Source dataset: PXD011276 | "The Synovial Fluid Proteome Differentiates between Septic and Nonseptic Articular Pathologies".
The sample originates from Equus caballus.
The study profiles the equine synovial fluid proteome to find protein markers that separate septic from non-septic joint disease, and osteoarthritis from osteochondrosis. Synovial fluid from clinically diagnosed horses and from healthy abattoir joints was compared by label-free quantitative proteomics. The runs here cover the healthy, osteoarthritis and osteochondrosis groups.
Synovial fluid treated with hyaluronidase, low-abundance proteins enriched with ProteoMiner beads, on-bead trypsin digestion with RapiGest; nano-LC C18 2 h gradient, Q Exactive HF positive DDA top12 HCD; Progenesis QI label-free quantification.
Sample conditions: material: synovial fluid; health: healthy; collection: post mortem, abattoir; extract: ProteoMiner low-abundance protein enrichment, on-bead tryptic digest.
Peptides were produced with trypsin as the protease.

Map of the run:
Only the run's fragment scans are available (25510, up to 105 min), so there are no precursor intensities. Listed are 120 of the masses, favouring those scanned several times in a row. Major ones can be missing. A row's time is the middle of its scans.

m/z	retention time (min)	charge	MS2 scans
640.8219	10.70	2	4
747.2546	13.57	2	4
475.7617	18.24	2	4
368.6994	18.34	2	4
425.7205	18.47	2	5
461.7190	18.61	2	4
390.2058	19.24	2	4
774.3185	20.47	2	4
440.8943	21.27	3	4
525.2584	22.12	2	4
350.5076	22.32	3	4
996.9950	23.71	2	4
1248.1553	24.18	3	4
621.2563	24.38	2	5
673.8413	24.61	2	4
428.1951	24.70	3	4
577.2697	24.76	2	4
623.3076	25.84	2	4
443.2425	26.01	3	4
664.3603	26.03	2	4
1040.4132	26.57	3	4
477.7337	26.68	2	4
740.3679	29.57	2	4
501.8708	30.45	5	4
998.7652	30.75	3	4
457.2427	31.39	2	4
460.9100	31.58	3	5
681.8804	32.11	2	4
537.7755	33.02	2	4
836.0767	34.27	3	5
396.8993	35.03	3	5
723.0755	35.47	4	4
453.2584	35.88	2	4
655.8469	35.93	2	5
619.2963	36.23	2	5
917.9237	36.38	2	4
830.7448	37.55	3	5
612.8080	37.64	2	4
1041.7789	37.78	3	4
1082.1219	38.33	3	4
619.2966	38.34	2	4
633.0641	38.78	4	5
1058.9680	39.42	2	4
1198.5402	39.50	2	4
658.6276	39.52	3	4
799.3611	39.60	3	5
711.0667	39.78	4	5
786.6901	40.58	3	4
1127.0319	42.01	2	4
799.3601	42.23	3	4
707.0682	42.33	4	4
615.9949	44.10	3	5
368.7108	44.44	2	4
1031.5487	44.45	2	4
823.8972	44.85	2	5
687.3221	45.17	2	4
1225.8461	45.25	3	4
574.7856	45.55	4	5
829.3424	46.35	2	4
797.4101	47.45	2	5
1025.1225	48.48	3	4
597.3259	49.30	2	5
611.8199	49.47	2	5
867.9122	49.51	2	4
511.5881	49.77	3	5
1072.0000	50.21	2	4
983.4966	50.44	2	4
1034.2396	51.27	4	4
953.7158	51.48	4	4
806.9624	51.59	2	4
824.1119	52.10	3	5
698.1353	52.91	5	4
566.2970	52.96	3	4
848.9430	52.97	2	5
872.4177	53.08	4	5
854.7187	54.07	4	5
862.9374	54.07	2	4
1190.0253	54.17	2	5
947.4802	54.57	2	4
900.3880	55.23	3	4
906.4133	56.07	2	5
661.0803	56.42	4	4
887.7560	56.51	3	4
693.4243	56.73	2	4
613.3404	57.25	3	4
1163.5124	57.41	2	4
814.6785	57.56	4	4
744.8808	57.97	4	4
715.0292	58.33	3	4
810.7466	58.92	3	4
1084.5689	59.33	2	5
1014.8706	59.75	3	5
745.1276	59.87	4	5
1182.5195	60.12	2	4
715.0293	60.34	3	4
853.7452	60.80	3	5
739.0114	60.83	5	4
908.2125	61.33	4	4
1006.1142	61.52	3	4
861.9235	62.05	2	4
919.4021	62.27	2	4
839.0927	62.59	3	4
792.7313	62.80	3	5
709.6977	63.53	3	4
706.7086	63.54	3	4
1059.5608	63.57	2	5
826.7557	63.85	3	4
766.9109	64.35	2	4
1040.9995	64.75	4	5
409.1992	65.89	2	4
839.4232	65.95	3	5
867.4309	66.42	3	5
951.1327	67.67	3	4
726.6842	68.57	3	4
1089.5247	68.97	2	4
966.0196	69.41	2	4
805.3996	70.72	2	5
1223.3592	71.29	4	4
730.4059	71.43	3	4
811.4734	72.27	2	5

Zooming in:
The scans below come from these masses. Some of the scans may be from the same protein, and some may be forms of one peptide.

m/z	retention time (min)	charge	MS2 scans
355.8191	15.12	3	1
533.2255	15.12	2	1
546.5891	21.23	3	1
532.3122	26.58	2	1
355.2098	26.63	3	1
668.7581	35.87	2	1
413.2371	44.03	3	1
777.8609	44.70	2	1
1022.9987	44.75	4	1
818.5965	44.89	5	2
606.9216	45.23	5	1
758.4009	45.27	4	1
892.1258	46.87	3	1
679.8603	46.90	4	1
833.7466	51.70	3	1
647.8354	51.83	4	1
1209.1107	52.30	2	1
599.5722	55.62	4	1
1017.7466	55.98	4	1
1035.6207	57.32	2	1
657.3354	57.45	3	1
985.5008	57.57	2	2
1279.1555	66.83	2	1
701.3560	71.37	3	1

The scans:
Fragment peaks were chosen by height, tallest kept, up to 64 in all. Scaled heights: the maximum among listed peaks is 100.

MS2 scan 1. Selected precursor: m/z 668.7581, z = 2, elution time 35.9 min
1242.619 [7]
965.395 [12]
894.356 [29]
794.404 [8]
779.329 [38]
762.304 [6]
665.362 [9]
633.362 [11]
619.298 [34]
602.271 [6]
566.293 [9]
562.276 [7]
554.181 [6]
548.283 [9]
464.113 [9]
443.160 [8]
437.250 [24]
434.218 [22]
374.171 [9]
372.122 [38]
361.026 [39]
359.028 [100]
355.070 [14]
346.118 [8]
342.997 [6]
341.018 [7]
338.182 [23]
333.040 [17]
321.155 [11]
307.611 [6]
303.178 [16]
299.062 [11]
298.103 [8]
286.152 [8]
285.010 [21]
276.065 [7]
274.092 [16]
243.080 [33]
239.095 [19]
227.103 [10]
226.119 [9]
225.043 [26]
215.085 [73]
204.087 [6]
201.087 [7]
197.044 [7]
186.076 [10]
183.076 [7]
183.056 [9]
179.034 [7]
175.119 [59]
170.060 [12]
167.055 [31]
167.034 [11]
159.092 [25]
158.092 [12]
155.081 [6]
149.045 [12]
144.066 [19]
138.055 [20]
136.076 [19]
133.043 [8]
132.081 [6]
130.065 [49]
Ion assignments:
133.043  Imm-C(cam)
158.092  y1-17
175.119  y1
215.085  a2
243.080  b2
286.152  y2-17
303.178  y2
346.118  int(C[Carbamidomethyl]GQ)
372.122  b3
434.218  y3
443.160  b4
562.276  y4
602.271  y5-17
619.298  y5
762.304  y6-17
779.329  y6
894.356  y7
965.395  y8
Peptide call: C[Pyro-carbamidomethyl]VEADC[Carbamidomethyl]GQMQR
Assignment confidence: fair
Competing matches: none in contention

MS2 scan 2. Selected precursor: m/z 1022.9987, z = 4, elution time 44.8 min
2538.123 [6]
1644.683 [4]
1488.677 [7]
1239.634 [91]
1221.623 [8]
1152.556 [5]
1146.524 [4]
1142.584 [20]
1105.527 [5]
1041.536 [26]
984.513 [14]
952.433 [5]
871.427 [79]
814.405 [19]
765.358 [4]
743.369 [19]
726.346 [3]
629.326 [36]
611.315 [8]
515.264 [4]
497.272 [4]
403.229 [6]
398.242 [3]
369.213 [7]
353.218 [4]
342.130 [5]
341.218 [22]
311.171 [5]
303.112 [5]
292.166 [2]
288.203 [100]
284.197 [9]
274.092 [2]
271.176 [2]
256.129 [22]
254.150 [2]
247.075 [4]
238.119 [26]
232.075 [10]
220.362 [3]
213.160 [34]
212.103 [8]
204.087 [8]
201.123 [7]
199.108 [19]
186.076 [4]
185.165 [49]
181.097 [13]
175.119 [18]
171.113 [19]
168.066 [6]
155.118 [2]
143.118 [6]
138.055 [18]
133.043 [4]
Ion assignments:
133.043  Imm-C(cam)
143.118  int(VA-28)
171.113  int(VA)
175.119  y1
181.097  int(PT-18)
185.165  a2
199.108  int(PT)
201.123  int(IS)
212.103  int(NP)
213.160  b2
232.075  int(AC[Carbamidomethyl])
238.119  int(PTG-18)
247.075  int(MD)
256.129  int(PTG)
271.176  y2-17
284.197  b3
288.203  y2
292.166  int(YK)
303.112  int(AC[Carbamidomethyl]A)
342.130  int(PED)
369.213  int(LPTG)
403.229  y3
497.272  int(PTGIGA)
515.264  b5
611.315  y5-18
629.326  y5
726.346  y6-17
743.369  y6
765.358  b7
814.405  y7
871.427  y8
984.513  y9
1041.536  y10
1105.527  b10
1142.584  y11
1221.623  y12-18
1239.634  y12
Peptide call: IVAC[Carbamidomethyl]ASYKPDKEESSSGSSHAVMDISLPTGIGANPEDLR
Assignment confidence: good
Competing matches: none in contention

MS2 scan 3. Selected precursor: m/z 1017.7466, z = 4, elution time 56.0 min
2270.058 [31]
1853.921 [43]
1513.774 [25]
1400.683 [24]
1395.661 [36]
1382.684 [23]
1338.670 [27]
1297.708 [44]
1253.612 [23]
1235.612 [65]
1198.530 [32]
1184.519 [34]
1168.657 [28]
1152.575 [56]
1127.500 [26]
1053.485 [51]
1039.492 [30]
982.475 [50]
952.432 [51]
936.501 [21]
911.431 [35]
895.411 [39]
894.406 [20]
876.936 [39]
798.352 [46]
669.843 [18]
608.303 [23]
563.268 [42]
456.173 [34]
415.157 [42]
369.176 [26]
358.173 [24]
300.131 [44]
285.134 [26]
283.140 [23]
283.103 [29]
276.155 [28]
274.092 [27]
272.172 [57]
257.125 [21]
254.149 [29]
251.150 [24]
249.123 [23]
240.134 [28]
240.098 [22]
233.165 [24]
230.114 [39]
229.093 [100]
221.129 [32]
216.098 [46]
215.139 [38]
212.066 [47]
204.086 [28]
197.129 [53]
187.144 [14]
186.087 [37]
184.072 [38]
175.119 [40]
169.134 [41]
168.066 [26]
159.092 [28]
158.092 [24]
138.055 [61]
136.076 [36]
Ion assignments:
158.092  y1-17
175.119  y1
186.087  int(NA)
187.144  int(LT-28)
197.129  int(LT-18)
212.066  b2-17
215.139  int(LT)
216.098  int(TN)
221.129  int(TF-28)
229.093  b2
249.123  int(TF)
251.150  int(HL)
257.125  int(ANA)
272.172  y2
283.103  b3-17
285.134  int(FH)
300.131  b3
415.157  b4
456.173  int(PEND)
798.352  b7
876.936  y14^2
894.406  b8-17
911.431  b8
982.475  b9
1039.492  b10
1152.575  b11
1168.657  y9
1235.612  b12-18
1253.612  b12
1297.708  y10
1382.684  b13-18
1400.683  b13
1513.774  b14
1853.921  y15
Peptide call: NNADVFHLAGLTFLTNANADDTPENDEPC[Carbamidomethyl]KEILRPR
Assignment confidence: good
Competing matches: none in contention

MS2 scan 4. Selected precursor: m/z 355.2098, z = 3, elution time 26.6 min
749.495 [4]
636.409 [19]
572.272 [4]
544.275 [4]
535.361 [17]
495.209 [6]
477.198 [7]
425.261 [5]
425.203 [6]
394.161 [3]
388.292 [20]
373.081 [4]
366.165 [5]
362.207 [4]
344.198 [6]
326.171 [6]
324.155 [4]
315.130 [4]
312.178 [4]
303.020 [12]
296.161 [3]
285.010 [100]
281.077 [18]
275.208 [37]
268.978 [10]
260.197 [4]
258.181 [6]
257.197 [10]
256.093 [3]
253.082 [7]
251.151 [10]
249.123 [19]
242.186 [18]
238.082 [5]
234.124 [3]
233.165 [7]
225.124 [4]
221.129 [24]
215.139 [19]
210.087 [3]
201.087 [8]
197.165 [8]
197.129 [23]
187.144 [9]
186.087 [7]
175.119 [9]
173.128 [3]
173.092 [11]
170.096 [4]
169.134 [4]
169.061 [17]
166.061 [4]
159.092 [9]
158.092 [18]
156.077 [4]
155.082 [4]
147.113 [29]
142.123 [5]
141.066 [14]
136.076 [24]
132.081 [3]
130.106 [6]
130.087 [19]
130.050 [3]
Ion assignments:
130.087  y1-17
147.113  y1
158.092  a2
169.061  b2-17
186.087  b2
257.197  y2-18
258.181  y2-17
275.208  y2
315.130  b3
344.198  int(ITF-18)
362.207  int(ITF)
388.292  y3
535.361  y4
636.409  y5
749.495  y6
Peptide call: NAEITFIKK
Assignment confidence: firm
Competing matches: none in contention

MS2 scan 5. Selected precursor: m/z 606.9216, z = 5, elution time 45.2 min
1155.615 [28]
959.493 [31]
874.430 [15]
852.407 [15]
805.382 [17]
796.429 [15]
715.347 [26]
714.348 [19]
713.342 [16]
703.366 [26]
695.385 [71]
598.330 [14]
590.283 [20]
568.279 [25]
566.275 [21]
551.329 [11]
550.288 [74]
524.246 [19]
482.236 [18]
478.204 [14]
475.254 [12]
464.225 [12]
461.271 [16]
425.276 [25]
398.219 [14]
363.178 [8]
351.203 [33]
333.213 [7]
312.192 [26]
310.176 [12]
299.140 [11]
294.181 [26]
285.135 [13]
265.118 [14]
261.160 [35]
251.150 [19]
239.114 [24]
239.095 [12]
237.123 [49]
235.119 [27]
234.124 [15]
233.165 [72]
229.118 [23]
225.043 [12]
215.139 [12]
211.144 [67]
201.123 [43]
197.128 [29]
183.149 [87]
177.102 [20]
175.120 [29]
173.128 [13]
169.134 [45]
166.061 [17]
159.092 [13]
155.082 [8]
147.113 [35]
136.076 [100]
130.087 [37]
Ion assignments:
130.087  y1-17
136.076  Imm-Y
147.113  y1
183.149  a2
211.144  b2
294.181  int(PIT-18)
312.192  int(PIT)
333.213  y3
363.178  int(PHQ)
398.219  int(FIH)
425.276  b4
461.271  y4
464.225  int(TPHQ)
475.254  int(PITY)
482.236  int(HTDK)
590.283  int(PITYD)
598.330  y5
695.385  y6
703.366  b6
796.429  y7
874.430  b8
959.493  y8
1155.615  y10
Peptide call: IPITYDNGFLFIHTDKPVYTPHQSVK
Assignment confidence: good
Competing matches: none in contention

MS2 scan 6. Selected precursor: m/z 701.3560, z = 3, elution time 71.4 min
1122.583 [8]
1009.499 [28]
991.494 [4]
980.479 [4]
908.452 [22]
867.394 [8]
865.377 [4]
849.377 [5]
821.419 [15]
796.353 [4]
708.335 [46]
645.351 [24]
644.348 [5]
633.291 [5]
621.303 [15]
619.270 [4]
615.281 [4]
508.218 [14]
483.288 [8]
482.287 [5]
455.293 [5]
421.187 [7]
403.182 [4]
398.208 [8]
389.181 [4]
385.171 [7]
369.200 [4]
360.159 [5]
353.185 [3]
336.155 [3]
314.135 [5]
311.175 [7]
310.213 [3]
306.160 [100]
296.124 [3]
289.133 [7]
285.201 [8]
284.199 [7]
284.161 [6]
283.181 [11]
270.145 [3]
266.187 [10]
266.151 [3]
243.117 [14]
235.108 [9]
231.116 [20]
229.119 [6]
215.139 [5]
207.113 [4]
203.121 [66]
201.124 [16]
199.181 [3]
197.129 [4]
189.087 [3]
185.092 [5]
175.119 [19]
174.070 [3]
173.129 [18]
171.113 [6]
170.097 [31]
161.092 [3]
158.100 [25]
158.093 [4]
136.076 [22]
Ion assignments:
136.076  Imm-Y
158.093  y1-17
161.092  int(TS-28)
173.129  int(SL-28)
175.119  y1
189.087  int(TS)
197.129  int(LT-18)
201.124  int(SL)
203.121  a2
207.113  int(AY-28)
215.139  int(LT)
229.119  int(VE)
231.116  b2
235.108  int(AY)
289.133  y2-17
306.160  y2
336.155  int(TAY)
360.159  b3
403.182  int(ETTA)
421.187  y3
508.218  y4
615.281  b6-18
621.303  y5
633.291  b6
708.335  y6
796.353  b7
821.419  y7
849.377  b8-18
867.394  b8
908.452  y8
980.479  b9
991.494  y9-18
1009.499  y9
1122.583  y10
Peptide call: MVETTAYALLTSLSLSDMR
Assignment confidence: firm
Competing matches: none in contention

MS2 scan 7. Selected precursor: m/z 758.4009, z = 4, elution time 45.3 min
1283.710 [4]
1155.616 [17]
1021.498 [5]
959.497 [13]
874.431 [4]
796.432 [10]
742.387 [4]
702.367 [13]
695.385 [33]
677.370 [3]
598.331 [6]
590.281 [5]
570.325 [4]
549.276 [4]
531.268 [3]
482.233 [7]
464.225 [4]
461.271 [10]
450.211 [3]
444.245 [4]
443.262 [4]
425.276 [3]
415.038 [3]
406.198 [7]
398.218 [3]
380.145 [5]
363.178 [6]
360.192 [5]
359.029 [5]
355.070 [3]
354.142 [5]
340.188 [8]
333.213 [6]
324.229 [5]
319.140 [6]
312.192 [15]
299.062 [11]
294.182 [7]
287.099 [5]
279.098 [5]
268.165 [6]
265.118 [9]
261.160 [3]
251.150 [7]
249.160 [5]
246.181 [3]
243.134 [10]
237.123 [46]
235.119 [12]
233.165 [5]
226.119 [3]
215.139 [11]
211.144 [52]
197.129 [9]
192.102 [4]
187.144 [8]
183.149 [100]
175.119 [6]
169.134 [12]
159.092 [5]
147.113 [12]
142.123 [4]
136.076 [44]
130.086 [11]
The same neutral mass as scan 5, in a different charge state and at about the same time. Shared peaks include that scan's y1, y3, y4, y5, y6, y7, y8 and y10.
Ion assignments:
130.086  y1-17
136.076  Imm-Y
147.113  y1
169.134  int(PV-28)
183.149  a2
187.144  int(IT-28)
197.129  int(PV)
211.144  b2
215.139  int(IT)
233.165  int(FL-28)
235.119  int(PH)
237.123  int(TY-28)
246.181  y2
251.150  int(IH)
261.160  int(FL)
265.118  int(TY)
279.098  int(YD)
287.099  int(DNG)
294.182  int(PIT-18)
312.192  int(PIT)
319.140  int(NGF)
324.229  b3
333.213  y3
354.142  int(HTD)
360.192  int(PVY)
363.178  int(PHQ)
380.145  int(TYD)
398.218  int(FIH)
425.276  b4
443.262  y4-18
444.245  y4-17
450.211  int(PHQS)
461.271  y4
464.225  int(TPHQ)
482.233  int(HTDK)
549.276  int(PHQSV)
570.325  b5-18
590.281  int(PITYD)
598.331  y5
677.370  y6-18
695.385  y6
796.432  y7
874.431  b8
959.497  y8
1021.498  b9
1155.616  y10
1283.710  y11
Peptide call: IPITYDNGFLFIHTDKPVYTPHQSVK
Assignment confidence: firm
Competing matches: none in contention

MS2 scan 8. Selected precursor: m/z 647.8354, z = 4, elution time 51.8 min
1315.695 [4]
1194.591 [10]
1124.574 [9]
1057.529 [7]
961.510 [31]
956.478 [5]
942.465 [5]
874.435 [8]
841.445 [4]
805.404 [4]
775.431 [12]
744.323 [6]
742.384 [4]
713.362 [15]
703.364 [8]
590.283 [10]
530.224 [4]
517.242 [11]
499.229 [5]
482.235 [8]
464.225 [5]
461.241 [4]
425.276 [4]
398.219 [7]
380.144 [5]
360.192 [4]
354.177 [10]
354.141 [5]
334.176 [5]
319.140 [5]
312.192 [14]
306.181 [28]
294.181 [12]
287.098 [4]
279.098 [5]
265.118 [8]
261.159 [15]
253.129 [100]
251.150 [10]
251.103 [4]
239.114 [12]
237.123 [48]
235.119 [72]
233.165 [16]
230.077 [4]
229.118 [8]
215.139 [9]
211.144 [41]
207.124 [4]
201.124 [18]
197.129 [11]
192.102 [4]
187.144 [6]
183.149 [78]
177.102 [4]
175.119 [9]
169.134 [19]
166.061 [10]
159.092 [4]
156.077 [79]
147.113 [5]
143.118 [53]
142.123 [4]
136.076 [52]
Compared with scan 5, the neutral mass is about 442.26 Da lighter. Recurring here: that scan's b2, b4, b6 and b8. Moved by the same mass: that scan's y5 to 156.077 (y1 here), y6 to 253.129 (y2 here), y7 to 354.177 (y3 here), y8 to 517.242 (y4 here), y10 to 713.362 (y6 here).
Ion assignments:
136.076  Imm-Y
156.077  y1
169.134  int(PV-28)
183.149  a2
187.144  int(IT-28)
197.129  int(PV)
211.144  b2
215.139  int(IT)
230.077  int(DN)
233.165  int(FL-28)
235.119  y2-18
237.123  int(TY-28)
239.114  int(HT)
251.103  int(YD-28)
251.150  int(IH)
253.129  y2
261.159  int(FL)
265.118  int(TY)
279.098  int(YD)
287.098  int(DNG)
294.181  int(PIT-18)
312.192  int(PIT)
319.140  int(NGF)
354.141  int(HTD)
354.177  y3
360.192  int(PVY)
380.144  int(TYD)
398.219  int(FIH)
425.276  b4
461.241  int(PVYT)
482.235  int(HTDK)
499.229  y4-18
517.242  y4
590.283  int(PITYD)
703.364  b6
713.362  y6
874.435  b8
956.478  y8
1057.529  y9
1194.591  y10
Peptide call: IPITYDNGFLFIHTDKPVYTPH
Assignment confidence: good
Competing matches: none in contention

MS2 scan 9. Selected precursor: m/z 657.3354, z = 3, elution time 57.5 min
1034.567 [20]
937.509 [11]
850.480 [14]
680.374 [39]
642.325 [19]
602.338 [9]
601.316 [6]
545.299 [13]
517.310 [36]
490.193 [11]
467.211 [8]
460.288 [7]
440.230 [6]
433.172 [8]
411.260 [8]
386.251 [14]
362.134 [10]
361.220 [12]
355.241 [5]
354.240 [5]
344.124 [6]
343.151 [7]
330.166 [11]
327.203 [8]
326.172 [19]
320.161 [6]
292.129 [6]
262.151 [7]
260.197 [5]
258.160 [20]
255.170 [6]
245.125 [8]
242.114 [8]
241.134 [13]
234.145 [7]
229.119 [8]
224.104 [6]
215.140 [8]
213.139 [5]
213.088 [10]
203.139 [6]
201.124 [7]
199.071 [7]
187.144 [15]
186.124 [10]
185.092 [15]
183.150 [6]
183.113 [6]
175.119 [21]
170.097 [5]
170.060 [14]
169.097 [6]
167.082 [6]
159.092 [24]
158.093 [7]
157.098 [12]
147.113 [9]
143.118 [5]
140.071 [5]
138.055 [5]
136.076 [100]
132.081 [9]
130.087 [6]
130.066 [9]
Ion assignments:
136.076  Imm-Y
157.098  int(GV)
158.093  y1-17
167.082  int(PS-18)
175.119  y1
183.113  int(VT-18)
185.092  int(PS)
187.144  int(TL-28)
199.071  b2-18
201.124  int(VT)
213.088  int(DP)
215.140  int(TL)
224.104  int(PSG-18)
229.119  int(LD)
242.114  int(PSG)
245.125  y2-17
262.151  y2
292.129  int(YAG)
320.161  int(YGV)
326.172  int(LDP)
330.166  int(TLD)
361.220  y3
362.134  b3-18
433.172  b4-18
460.288  y4
490.193  b5-18
517.310  y5
680.374  y6
850.480  y8
937.509  y9
1034.567  y10
Peptide call: ESYAGVTLDPSGIYGVVSR
Assignment confidence: firm
Competing matches: none in contention

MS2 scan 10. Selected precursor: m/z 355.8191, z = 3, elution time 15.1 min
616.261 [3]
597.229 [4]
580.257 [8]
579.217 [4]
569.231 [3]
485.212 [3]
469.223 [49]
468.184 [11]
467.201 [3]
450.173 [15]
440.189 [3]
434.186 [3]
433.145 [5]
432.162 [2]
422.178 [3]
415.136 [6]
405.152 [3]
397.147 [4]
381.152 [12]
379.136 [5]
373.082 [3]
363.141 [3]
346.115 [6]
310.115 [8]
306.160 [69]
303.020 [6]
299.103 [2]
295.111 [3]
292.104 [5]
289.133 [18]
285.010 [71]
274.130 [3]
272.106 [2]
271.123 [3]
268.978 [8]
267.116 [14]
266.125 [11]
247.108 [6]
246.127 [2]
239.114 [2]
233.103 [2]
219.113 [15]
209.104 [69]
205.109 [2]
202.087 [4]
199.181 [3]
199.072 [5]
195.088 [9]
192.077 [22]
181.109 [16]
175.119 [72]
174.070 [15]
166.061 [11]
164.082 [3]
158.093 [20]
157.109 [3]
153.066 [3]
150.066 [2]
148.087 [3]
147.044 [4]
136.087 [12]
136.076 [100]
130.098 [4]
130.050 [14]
Ion assignments:
136.076  Imm-Y
157.109  y1-18
158.093  y1-17
175.119  y1
181.109  a2
195.088  int(HG)
209.104  b2
266.125  b3
267.116  int(YM-28)
289.133  y2-17
295.111  int(YM)
306.160  y2
310.115  int(HGD)
363.141  b4-18
381.152  b4
397.147  int(HGDS)
440.189  a5
450.173  b5-18
468.184  b5
469.223  y3
569.231  a6
579.217  b6-18
580.257  y4-18
597.229  b6
Peptide call: AHGDSEYMR
Assignment confidence: firm
Competing matches: none in contention

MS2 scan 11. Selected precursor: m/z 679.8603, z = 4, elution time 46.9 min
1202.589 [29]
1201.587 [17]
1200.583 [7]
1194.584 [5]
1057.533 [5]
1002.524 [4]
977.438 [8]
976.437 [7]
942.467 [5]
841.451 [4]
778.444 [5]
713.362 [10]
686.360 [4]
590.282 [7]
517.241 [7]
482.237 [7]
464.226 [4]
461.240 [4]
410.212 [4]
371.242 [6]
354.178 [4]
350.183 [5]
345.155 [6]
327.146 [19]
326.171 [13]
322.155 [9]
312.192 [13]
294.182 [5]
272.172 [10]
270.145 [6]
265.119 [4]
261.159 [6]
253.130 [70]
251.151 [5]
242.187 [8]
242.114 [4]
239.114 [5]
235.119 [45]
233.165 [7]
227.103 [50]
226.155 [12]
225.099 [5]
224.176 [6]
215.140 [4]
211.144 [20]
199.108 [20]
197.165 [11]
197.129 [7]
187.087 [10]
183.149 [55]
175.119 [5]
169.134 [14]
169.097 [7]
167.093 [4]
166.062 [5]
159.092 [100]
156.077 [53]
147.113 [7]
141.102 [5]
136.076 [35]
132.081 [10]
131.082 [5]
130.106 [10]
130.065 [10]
Relative to scan 8, the neutral mass is about 128.10 Da heavier. Shared peaks include that scan's y1, y2, y3, y4, y6, y9 and y10. Moved by the same mass: that scan's b8 to 1002.524 (b9 here).
Ion assignments:
136.076  Imm-Y
156.077  y1
224.176  b2-18
235.119  y2-18
242.187  b2
253.130  y2
294.182  int(PIT-18)
312.192  int(PIT)
354.178  y3
461.240  int(PVYT)
482.237  int(HTDK)
517.241  y4
590.282  int(PITYD)
713.362  y6
841.451  y7
1002.524  b9
1057.533  y9
1194.584  y10
Peptide call: KIPITYDNGFLFIHTDKPVYTPH
Assignment confidence: good
Competing matches: none in contention

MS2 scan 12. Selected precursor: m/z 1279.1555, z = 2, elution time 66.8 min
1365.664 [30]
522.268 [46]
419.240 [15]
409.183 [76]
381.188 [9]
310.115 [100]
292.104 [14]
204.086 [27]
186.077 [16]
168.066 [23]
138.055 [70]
Ion assignments:
292.104  b3-18
310.115  b3
381.188  a4
409.183  b4
419.240  y3
522.268  b5
1365.664  y11
Peptide call: DGHVILQLDSIPSNEFLC[Carbamidomethyl]VPFR as its M+1 isotope
Assignment confidence: tentative
Competing matches: none in contention

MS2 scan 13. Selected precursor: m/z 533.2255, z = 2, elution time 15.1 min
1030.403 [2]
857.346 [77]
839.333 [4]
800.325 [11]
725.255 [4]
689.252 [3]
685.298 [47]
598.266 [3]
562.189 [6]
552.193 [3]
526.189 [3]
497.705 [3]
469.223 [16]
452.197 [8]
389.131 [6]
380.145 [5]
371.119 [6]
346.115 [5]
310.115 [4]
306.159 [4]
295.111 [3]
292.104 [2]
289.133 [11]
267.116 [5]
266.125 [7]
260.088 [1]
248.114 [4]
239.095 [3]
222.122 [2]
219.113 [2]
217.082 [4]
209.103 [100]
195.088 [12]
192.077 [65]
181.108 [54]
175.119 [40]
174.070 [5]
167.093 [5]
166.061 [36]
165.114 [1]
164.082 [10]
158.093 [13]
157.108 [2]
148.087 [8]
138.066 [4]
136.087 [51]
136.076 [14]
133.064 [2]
The same neutral mass as scan 10, in a different charge state and at about the same time. Shared peaks include that scan's b2, b3, y1, y2 and y3.
Ion assignments:
136.076  Imm-Y
157.108  y1-18
158.093  y1-17
167.093  int(HG-28)
175.119  y1
181.108  a2
195.088  int(HG)
209.103  b2
217.082  int(SE)
248.114  b3-18
260.088  int(GDS)
266.125  b3
267.116  int(YM-28)
289.133  y2-17
295.111  int(YM)
306.159  y2
310.115  int(HGD)
380.145  int(SEY)
389.131  int(GDSE)
452.197  y3-17
469.223  y3
497.705  y8^2
598.266  y4
685.298  y5
800.325  y6
839.333  y7-18
857.346  y7
Peptide call: AHGDSEYMR
Assignment confidence: firm
Competing matches: none in contention

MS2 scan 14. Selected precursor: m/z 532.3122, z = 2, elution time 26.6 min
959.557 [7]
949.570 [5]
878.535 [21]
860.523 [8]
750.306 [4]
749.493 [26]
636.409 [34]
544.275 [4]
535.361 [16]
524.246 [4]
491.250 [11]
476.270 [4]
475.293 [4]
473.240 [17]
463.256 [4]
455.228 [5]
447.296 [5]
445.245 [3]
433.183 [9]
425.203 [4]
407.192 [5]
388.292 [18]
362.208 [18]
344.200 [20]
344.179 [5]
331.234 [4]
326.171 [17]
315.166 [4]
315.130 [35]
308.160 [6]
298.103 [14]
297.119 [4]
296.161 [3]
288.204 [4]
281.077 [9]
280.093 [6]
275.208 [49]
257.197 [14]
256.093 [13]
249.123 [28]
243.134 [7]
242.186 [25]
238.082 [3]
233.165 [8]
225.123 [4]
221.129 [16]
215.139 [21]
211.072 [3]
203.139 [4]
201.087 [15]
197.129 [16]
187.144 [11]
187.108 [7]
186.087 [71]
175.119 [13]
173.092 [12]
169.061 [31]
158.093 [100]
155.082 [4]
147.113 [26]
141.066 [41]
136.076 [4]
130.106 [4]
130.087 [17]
The same neutral mass as scan 4, in a different charge state and at about the same time. Shared peaks include that scan's b2, b3, y1, y2, y3, y4, y5 and y6.
Ion assignments:
130.087  y1-17
147.113  y1
158.093  a2
169.061  b2-17
173.092  int(AE-28)
186.087  b2
187.144  int(IT-28)
197.129  int(IT-18)
201.087  int(AE)
215.139  int(IT)
221.129  int(TF-28)
225.123  int(EI-18)
242.186  int(IK)
243.134  int(EI)
249.123  int(TF)
257.197  y2-18
275.208  y2
297.119  b3-18
298.103  b3-17
315.130  b3
326.171  int(EIT-18)
344.179  int(EIT)
344.200  int(ITF-18)
362.208  int(ITF)
388.292  y3
475.293  y8^2
491.250  int(EITF)
535.361  y4
636.409  y5
749.493  y6
860.523  y7-18
878.535  y7
949.570  y8
Peptide call: NAEITFIKK
Assignment confidence: firm
Competing matches: none in contention

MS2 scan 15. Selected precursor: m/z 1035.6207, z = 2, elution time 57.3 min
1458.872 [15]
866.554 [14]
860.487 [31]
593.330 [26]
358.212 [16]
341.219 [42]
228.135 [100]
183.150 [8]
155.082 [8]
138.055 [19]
Ion assignments:
155.082  int(PG)
228.135  b2
341.219  b3
358.212  int(PLF)
593.330  y5
860.487  y8
1458.872  y13
Peptide call: LNLVATPLFLKPGIPYSVK
Assignment confidence: good
Competing matches: none in contention

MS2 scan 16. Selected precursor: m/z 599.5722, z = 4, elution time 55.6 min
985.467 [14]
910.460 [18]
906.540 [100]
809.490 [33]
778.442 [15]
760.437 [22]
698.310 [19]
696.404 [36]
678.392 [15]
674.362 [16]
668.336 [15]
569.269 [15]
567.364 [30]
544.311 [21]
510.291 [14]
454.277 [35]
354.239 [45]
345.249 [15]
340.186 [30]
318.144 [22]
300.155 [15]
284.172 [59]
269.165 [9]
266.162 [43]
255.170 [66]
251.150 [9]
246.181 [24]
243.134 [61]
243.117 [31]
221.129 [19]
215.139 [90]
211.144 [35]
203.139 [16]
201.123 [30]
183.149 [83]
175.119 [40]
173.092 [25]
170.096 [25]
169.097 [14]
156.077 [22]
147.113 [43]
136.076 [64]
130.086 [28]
Ion assignments:
130.086  y1-17
147.113  y1
183.149  int(LP-28)
201.123  int(VT)
211.144  int(LP)
215.139  a2
243.134  b2
251.150  int(HL)
266.162  y2-18
284.172  y2
300.155  b3
340.186  int(PLE)
454.277  y4
510.291  int(PLEIG)
567.364  y5
678.392  y6-18
696.404  y6
698.310  b7
809.490  y7
906.540  y8
910.460  b9
Peptide call: IEGSSSHLVTFSMLPLEIGLHK
Assignment confidence: firm
Competing matches: none in contention

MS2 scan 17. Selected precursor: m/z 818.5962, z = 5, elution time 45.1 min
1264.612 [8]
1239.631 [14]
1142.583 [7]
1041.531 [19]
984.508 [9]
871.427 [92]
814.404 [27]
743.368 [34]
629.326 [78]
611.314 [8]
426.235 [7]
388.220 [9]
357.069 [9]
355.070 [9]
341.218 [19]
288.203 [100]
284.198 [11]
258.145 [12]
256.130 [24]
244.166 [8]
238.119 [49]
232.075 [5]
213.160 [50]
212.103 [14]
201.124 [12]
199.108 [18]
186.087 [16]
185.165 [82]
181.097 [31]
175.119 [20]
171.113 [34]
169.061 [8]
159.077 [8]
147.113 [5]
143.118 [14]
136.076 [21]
The same neutral mass as scan 2, at another charge and at about the same time. Recurring here: scan 2's y5, y6, y7, y8, y9, y10, y11 and y12.
Ion assignments:
136.076  Imm-Y
143.118  int(VA-28)
159.077  int(AS)
171.113  int(VA)
175.119  y1
181.097  int(PT-18)
185.165  a2
186.087  int(AN)
199.108  int(PT)
201.124  int(IS)
212.103  int(NP)
213.160  b2
232.075  int(AC[Carbamidomethyl])
238.119  int(PTG-18)
256.130  int(PTG)
258.145  int(KE)
284.198  b3
288.203  y2
426.235  int(PTGIG)
611.314  y5-18
629.326  y5
743.368  y6
814.404  y7
871.427  y8
984.508  y9
1041.531  y10
1142.583  y11
1239.631  y12
Peptide call: IVAC[Carbamidomethyl]ASYKPDKEESSSGSSHAVMDISLPTGIGANPEDLR
Assignment confidence: good
Competing matches: none in contention

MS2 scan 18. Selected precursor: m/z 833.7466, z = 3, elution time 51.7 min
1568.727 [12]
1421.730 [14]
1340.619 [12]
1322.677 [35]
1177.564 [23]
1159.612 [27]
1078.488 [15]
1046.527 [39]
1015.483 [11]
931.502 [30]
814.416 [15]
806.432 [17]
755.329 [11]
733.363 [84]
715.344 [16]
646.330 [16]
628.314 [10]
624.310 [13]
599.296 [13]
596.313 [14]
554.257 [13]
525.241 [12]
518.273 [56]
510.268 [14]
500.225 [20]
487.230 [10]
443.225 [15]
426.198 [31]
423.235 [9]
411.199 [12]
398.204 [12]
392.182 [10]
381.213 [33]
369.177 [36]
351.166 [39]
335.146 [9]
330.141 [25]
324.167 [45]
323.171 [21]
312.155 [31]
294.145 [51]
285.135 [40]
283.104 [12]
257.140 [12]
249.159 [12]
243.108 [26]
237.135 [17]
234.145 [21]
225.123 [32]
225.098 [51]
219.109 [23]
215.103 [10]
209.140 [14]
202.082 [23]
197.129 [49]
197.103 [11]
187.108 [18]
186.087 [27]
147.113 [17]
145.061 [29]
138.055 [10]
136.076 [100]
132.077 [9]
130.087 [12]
Ion assignments:
130.087  y1-17
136.076  Imm-Y
145.061  int(SG)
147.113  y1
186.087  int(GQ)
187.108  int(SV)
197.103  int(SH-28)
197.129  a2
202.082  int(NS)
209.140  int(HV-28)
215.103  int(DV)
225.098  int(SH)
225.123  b2
234.145  y2
237.135  int(HV)
243.108  int(QN)
257.140  int(HF-28)
285.135  int(HF)
294.145  b3-18
312.155  b3
324.167  int(VSH)
330.141  int(QNS)
351.166  b4-18
369.177  b4
381.213  y3
392.182  int(YLD)
398.204  a5
411.199  int(SVSH)
423.235  int(VSHV)
426.198  b5
487.230  int(SHVY)
500.225  int(SQHF)
518.273  y4
554.257  b6
628.314  y5-18
646.330  y5
733.363  y6
755.329  b8
814.416  y7-18
931.502  y8
1046.527  y9
1078.488  b11
1159.612  y10
1177.564  b12
1322.677  y11
1340.619  b13
1421.730  y12
1568.727  b15
Peptide call: [Gln->pyro-Glu]-QLSGGQNSVSHVYLDVVSQHFSK
Assignment confidence: firm
Competing matches: none in contention

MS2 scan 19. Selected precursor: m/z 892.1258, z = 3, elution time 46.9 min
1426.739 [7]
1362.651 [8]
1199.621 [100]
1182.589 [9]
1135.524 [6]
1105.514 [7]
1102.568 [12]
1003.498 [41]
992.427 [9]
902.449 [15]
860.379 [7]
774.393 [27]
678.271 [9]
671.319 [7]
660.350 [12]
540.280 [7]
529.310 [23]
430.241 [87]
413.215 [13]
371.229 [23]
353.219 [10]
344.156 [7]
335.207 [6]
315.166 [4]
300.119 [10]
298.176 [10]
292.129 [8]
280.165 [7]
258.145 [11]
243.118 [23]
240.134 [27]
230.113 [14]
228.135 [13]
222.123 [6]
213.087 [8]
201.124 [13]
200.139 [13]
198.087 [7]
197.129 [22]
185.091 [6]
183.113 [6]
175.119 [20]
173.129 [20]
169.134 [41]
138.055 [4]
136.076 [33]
Ion assignments:
136.076  Imm-Y
169.134  int(PV-28)
173.129  int(SI-28)
175.119  y1
183.113  int(SI-18)
185.091  int(PS)
197.129  int(PV)
200.139  int(IN-28)
201.124  int(SI)
213.087  int(PD)
228.135  int(IN)
230.113  int(TQ)
240.134  b2-18
258.145  b2
280.165  int(PVT-18)
292.129  int(YQ)
298.176  int(PVT)
300.119  int(PDS)
315.166  int(SIN)
344.156  int(TQN)
353.219  b3-18
371.229  b3
413.215  y4-17
430.241  y4
529.310  y5
540.280  int(PVTQN)
660.350  y6
671.319  int(PVTQNM)
678.271  int(PDSSYQ)
774.393  y7
902.449  y8
1003.498  y9
1102.568  y10
1135.524  b10
1182.589  y11-17
1199.621  y11
1362.651  b12
1426.739  y13
Peptide call: EKLPDSSYQSINIPVTQNMVPSAR
Assignment confidence: firm
Competing matches: none in contention

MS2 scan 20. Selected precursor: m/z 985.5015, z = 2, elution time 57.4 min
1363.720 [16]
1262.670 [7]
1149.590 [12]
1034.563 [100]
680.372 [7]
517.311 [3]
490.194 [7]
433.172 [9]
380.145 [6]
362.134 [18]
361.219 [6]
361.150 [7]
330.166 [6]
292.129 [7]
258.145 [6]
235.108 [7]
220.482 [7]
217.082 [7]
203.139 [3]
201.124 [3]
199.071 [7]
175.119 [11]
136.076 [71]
The same neutral mass as scan 9, at another charge and at about the same time. Recurring here: scan 9's y1, y3, y5, y6 and y10.
Ion assignments:
136.076  Imm-Y
175.119  y1
199.071  b2-18
201.124  int(VT)
217.082  b2
235.108  int(YA)
258.145  int(GVT)
292.129  int(YAG)
330.166  int(TLD)
361.219  y3
362.134  b3-18
380.145  b3
433.172  b4-18
490.194  b5-18
517.311  y5
680.372  y6
1034.563  y10
1149.590  y11
1262.670  y12
1363.720  y13
Peptide call: ESYAGVTLDPSGIYGVVSR
Assignment confidence: firm
Competing matches: none in contention

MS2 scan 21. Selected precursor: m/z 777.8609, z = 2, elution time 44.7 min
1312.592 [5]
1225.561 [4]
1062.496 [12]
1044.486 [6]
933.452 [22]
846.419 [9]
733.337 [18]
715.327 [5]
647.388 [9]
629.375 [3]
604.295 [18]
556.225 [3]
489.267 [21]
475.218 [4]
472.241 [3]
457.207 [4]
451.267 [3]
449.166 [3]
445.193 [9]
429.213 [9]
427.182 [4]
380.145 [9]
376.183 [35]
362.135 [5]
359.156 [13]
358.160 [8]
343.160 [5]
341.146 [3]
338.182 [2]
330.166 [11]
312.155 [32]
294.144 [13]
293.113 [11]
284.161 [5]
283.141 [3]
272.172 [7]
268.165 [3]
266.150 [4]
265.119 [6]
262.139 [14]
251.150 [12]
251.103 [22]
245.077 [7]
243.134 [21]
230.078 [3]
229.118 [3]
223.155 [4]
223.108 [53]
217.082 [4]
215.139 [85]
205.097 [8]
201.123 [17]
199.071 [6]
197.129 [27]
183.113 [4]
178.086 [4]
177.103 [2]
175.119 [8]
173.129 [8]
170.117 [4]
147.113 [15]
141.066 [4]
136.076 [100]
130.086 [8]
Ion assignments:
130.086  y1-17
136.076  Imm-Y
147.113  y1
173.129  int(LS-28)
183.113  int(LS-18)
199.071  int(ES-18)
201.123  int(LS)
215.139  a2
217.082  int(ES)
223.108  int(SY-28)
229.118  int(DI)
230.078  int(ND)
243.134  b2
245.077  int(ED)
251.103  int(SY)
262.139  y2
265.119  int(YE-28)
293.113  int(YE)
312.155  b3-18
330.166  b3
343.160  int(DIN)
358.160  int(LED)
359.156  y3-17
362.135  int(SYE-18)
376.183  y3
380.145  int(SYE)
445.193  int(SLED)
472.241  y4-17
475.218  b4-18
489.267  y4
604.295  y5
715.327  y6-18
733.337  y6
846.419  y7
933.452  y8
1044.486  y9-18
1062.496  y9
1225.561  y10
1312.592  y11
Peptide call: ELSYESLEDINDK
Assignment confidence: firm
Competing matches: none in contention

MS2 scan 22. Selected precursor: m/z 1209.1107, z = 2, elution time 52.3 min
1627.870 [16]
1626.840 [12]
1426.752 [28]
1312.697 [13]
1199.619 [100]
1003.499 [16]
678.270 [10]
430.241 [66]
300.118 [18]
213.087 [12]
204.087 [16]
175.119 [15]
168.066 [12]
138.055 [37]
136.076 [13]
Compared with scan 19, this peptide measures about 257.15 Da lighter. Recurring here: that scan's y1, y4, y9, y11 and y13.
Ion assignments:
136.076  Imm-Y
175.119  y1
213.087  int(PD)
300.118  int(PDS)
430.241  y4
678.270  int(PDSSYQ)
1003.499  y9
1199.619  y11
1312.697  y12
1426.752  y13
Peptide call: LPDSSYQSINIPVTQNMVPSAR
Assignment confidence: good
Competing matches: none in contention

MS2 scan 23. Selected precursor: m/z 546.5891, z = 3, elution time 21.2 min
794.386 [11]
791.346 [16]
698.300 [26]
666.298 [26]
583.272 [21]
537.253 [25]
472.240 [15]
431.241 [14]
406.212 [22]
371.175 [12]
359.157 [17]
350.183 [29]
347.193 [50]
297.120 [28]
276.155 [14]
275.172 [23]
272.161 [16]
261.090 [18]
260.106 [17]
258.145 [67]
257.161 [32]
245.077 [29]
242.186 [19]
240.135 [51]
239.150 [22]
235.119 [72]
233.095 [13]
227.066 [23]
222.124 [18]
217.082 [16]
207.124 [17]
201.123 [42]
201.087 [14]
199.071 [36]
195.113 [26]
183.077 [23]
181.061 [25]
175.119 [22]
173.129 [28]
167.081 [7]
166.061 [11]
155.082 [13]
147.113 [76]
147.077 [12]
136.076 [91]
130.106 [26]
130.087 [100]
Ion assignments:
130.087  y1-17
147.113  y1
217.082  a2
227.066  b2-18
233.095  int(EM-28)
235.119  b4-17^2
242.186  int(LK)
245.077  b2
257.161  y2-18
258.145  y2-17
260.106  int(MQ)
261.090  int(EM)
275.172  y2
359.157  int(KDD)
406.212  y3
472.240  int(DLKD)
537.253  y4
583.272  b5-18
666.298  y5
698.300  b6-18
794.386  y6
Peptide call: EDLKDDQKEMMQK
Assignment confidence: firm
Competing matches: none in contention

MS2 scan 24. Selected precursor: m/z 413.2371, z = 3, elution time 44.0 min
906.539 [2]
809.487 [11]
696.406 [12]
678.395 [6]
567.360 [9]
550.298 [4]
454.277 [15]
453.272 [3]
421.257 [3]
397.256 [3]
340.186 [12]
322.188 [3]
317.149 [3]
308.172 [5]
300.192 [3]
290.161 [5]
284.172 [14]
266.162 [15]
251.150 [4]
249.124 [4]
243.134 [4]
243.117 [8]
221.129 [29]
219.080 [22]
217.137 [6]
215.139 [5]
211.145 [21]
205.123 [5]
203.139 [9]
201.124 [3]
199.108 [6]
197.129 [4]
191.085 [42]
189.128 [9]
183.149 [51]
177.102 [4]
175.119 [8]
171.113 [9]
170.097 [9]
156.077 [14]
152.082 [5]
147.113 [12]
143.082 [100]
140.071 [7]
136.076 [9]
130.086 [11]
Compared with scan 16, this peptide measures about 1157.57 Da lighter. Shared peaks include that scan's y1, y2, y4, y5, y6, y7 and y8.
Ion assignments:
130.086  y1-17
147.113  y1
191.085  a2
219.080  b2
266.162  y2-18
284.172  y2
308.172  int(GLH)
340.186  int(PLE)
397.256  y3
421.257  int(IGLH)
453.272  int(LPLE)
454.277  y4
567.360  y5
678.395  y6-18
696.406  y6
809.487  y7
906.539  y8
Peptide call: SMLPLEIGLHK
Assignment confidence: firm
Competing matches: none in contention

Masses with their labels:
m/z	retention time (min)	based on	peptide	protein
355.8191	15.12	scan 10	AHGDSEYMR	Complement C5 (A0A9L0RMF3)
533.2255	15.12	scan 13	AHGDSEYMR	Complement C5 (A0A9L0RMF3)
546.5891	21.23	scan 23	EDLKDDQKEMMQK	Complement C5 (A0A9L0RMF3)
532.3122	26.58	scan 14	NAEITFIKK	Complement C5 (A0A9L0RMF3)
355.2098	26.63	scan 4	NAEITFIKK	Complement C5 (A0A9L0RMF3)
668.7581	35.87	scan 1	C[Pyro-carbamidomethyl]VEADC[Carbamidomethyl]GQMQR (uncertain)	Complement C5 (A0A9L0RMF3), if the peptide is right
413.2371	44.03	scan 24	SMLPLEIGLHK	Complement C5 (A0A9L0RMF3)
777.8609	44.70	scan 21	ELSYESLEDINDK	Complement C5 (A0A9L0RMF3)
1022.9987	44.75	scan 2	IVAC[Carbamidomethyl]ASYKPDKEESSSGSSHAVMDISLPTGIGANPEDLR	Complement C5 (A0A9L0RMF3)
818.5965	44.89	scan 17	IVAC[Carbamidomethyl]ASYKPDKEESSSGSSHAVMDISLPTGIGANPEDLR	Complement C5 (A0A9L0RMF3)
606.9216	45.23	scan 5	IPITYDNGFLFIHTDKPVYTPHQSVK	Complement C5 (A0A9L0RMF3)
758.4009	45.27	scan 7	IPITYDNGFLFIHTDKPVYTPHQSVK	Complement C5 (A0A9L0RMF3)
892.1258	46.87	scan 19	EKLPDSSYQSINIPVTQNMVPSAR	Complement C5 (A0A9L0RMF3)
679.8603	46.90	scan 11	KIPITYDNGFLFIHTDKPVYTPH	Complement C5 (A0A9L0RMF3)
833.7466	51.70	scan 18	[Gln->pyro-Glu]-QLSGGQNSVSHVYLDVVSQHFSK	Complement C5 (A0A9L0RMF3)
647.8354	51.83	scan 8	IPITYDNGFLFIHTDKPVYTPH	Complement C5 (A0A9L0RMF3)
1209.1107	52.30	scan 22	LPDSSYQSINIPVTQNMVPSAR	Complement C5 (A0A9L0RMF3)
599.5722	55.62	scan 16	IEGSSSHLVTFSMLPLEIGLHK	Complement C5 (A0A9L0RMF3)
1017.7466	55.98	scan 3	NNADVFHLAGLTFLTNANADDTPENDEPC[Carbamidomethyl]KEILRPR	Complement C5 (A0A9L0RMF3)
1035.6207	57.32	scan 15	LNLVATPLFLKPGIPYSVK	Complement C5 (A0A9L0RMF3)
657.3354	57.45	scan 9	ESYAGVTLDPSGIYGVVSR	Complement C5 (A0A9L0RMF3)
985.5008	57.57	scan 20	ESYAGVTLDPSGIYGVVSR	Complement C5 (A0A9L0RMF3)
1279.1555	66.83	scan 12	DGHVILQLDSIPSNEFLC[Carbamidomethyl]VPFR as its M+1 isotope (uncertain)	Complement C5 (A0A9L0RMF3), if the peptide is right
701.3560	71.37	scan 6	MVETTAYALLTSLSLSDMR	Complement C5 (A0A9L0RMF3)

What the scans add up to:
- Scans 2, 3, 4, 5, 6, 7, 8, 9, 10, 11, 13, 14, 15, 16, 17, 18, 19, 20, 21, 22, 23 and 24: 17 peptides of Complement C5 (C5, A0A9L0RMF3). These scans cover residues 91-113, 116-142, 273-285, 309-321, 354-372, 516-539, 641-676, 888-909, 937-955, 1247-1265, 1393-1440 and 1595-1603 of its 1679 residues. Scans 1 and 12 may belong here too.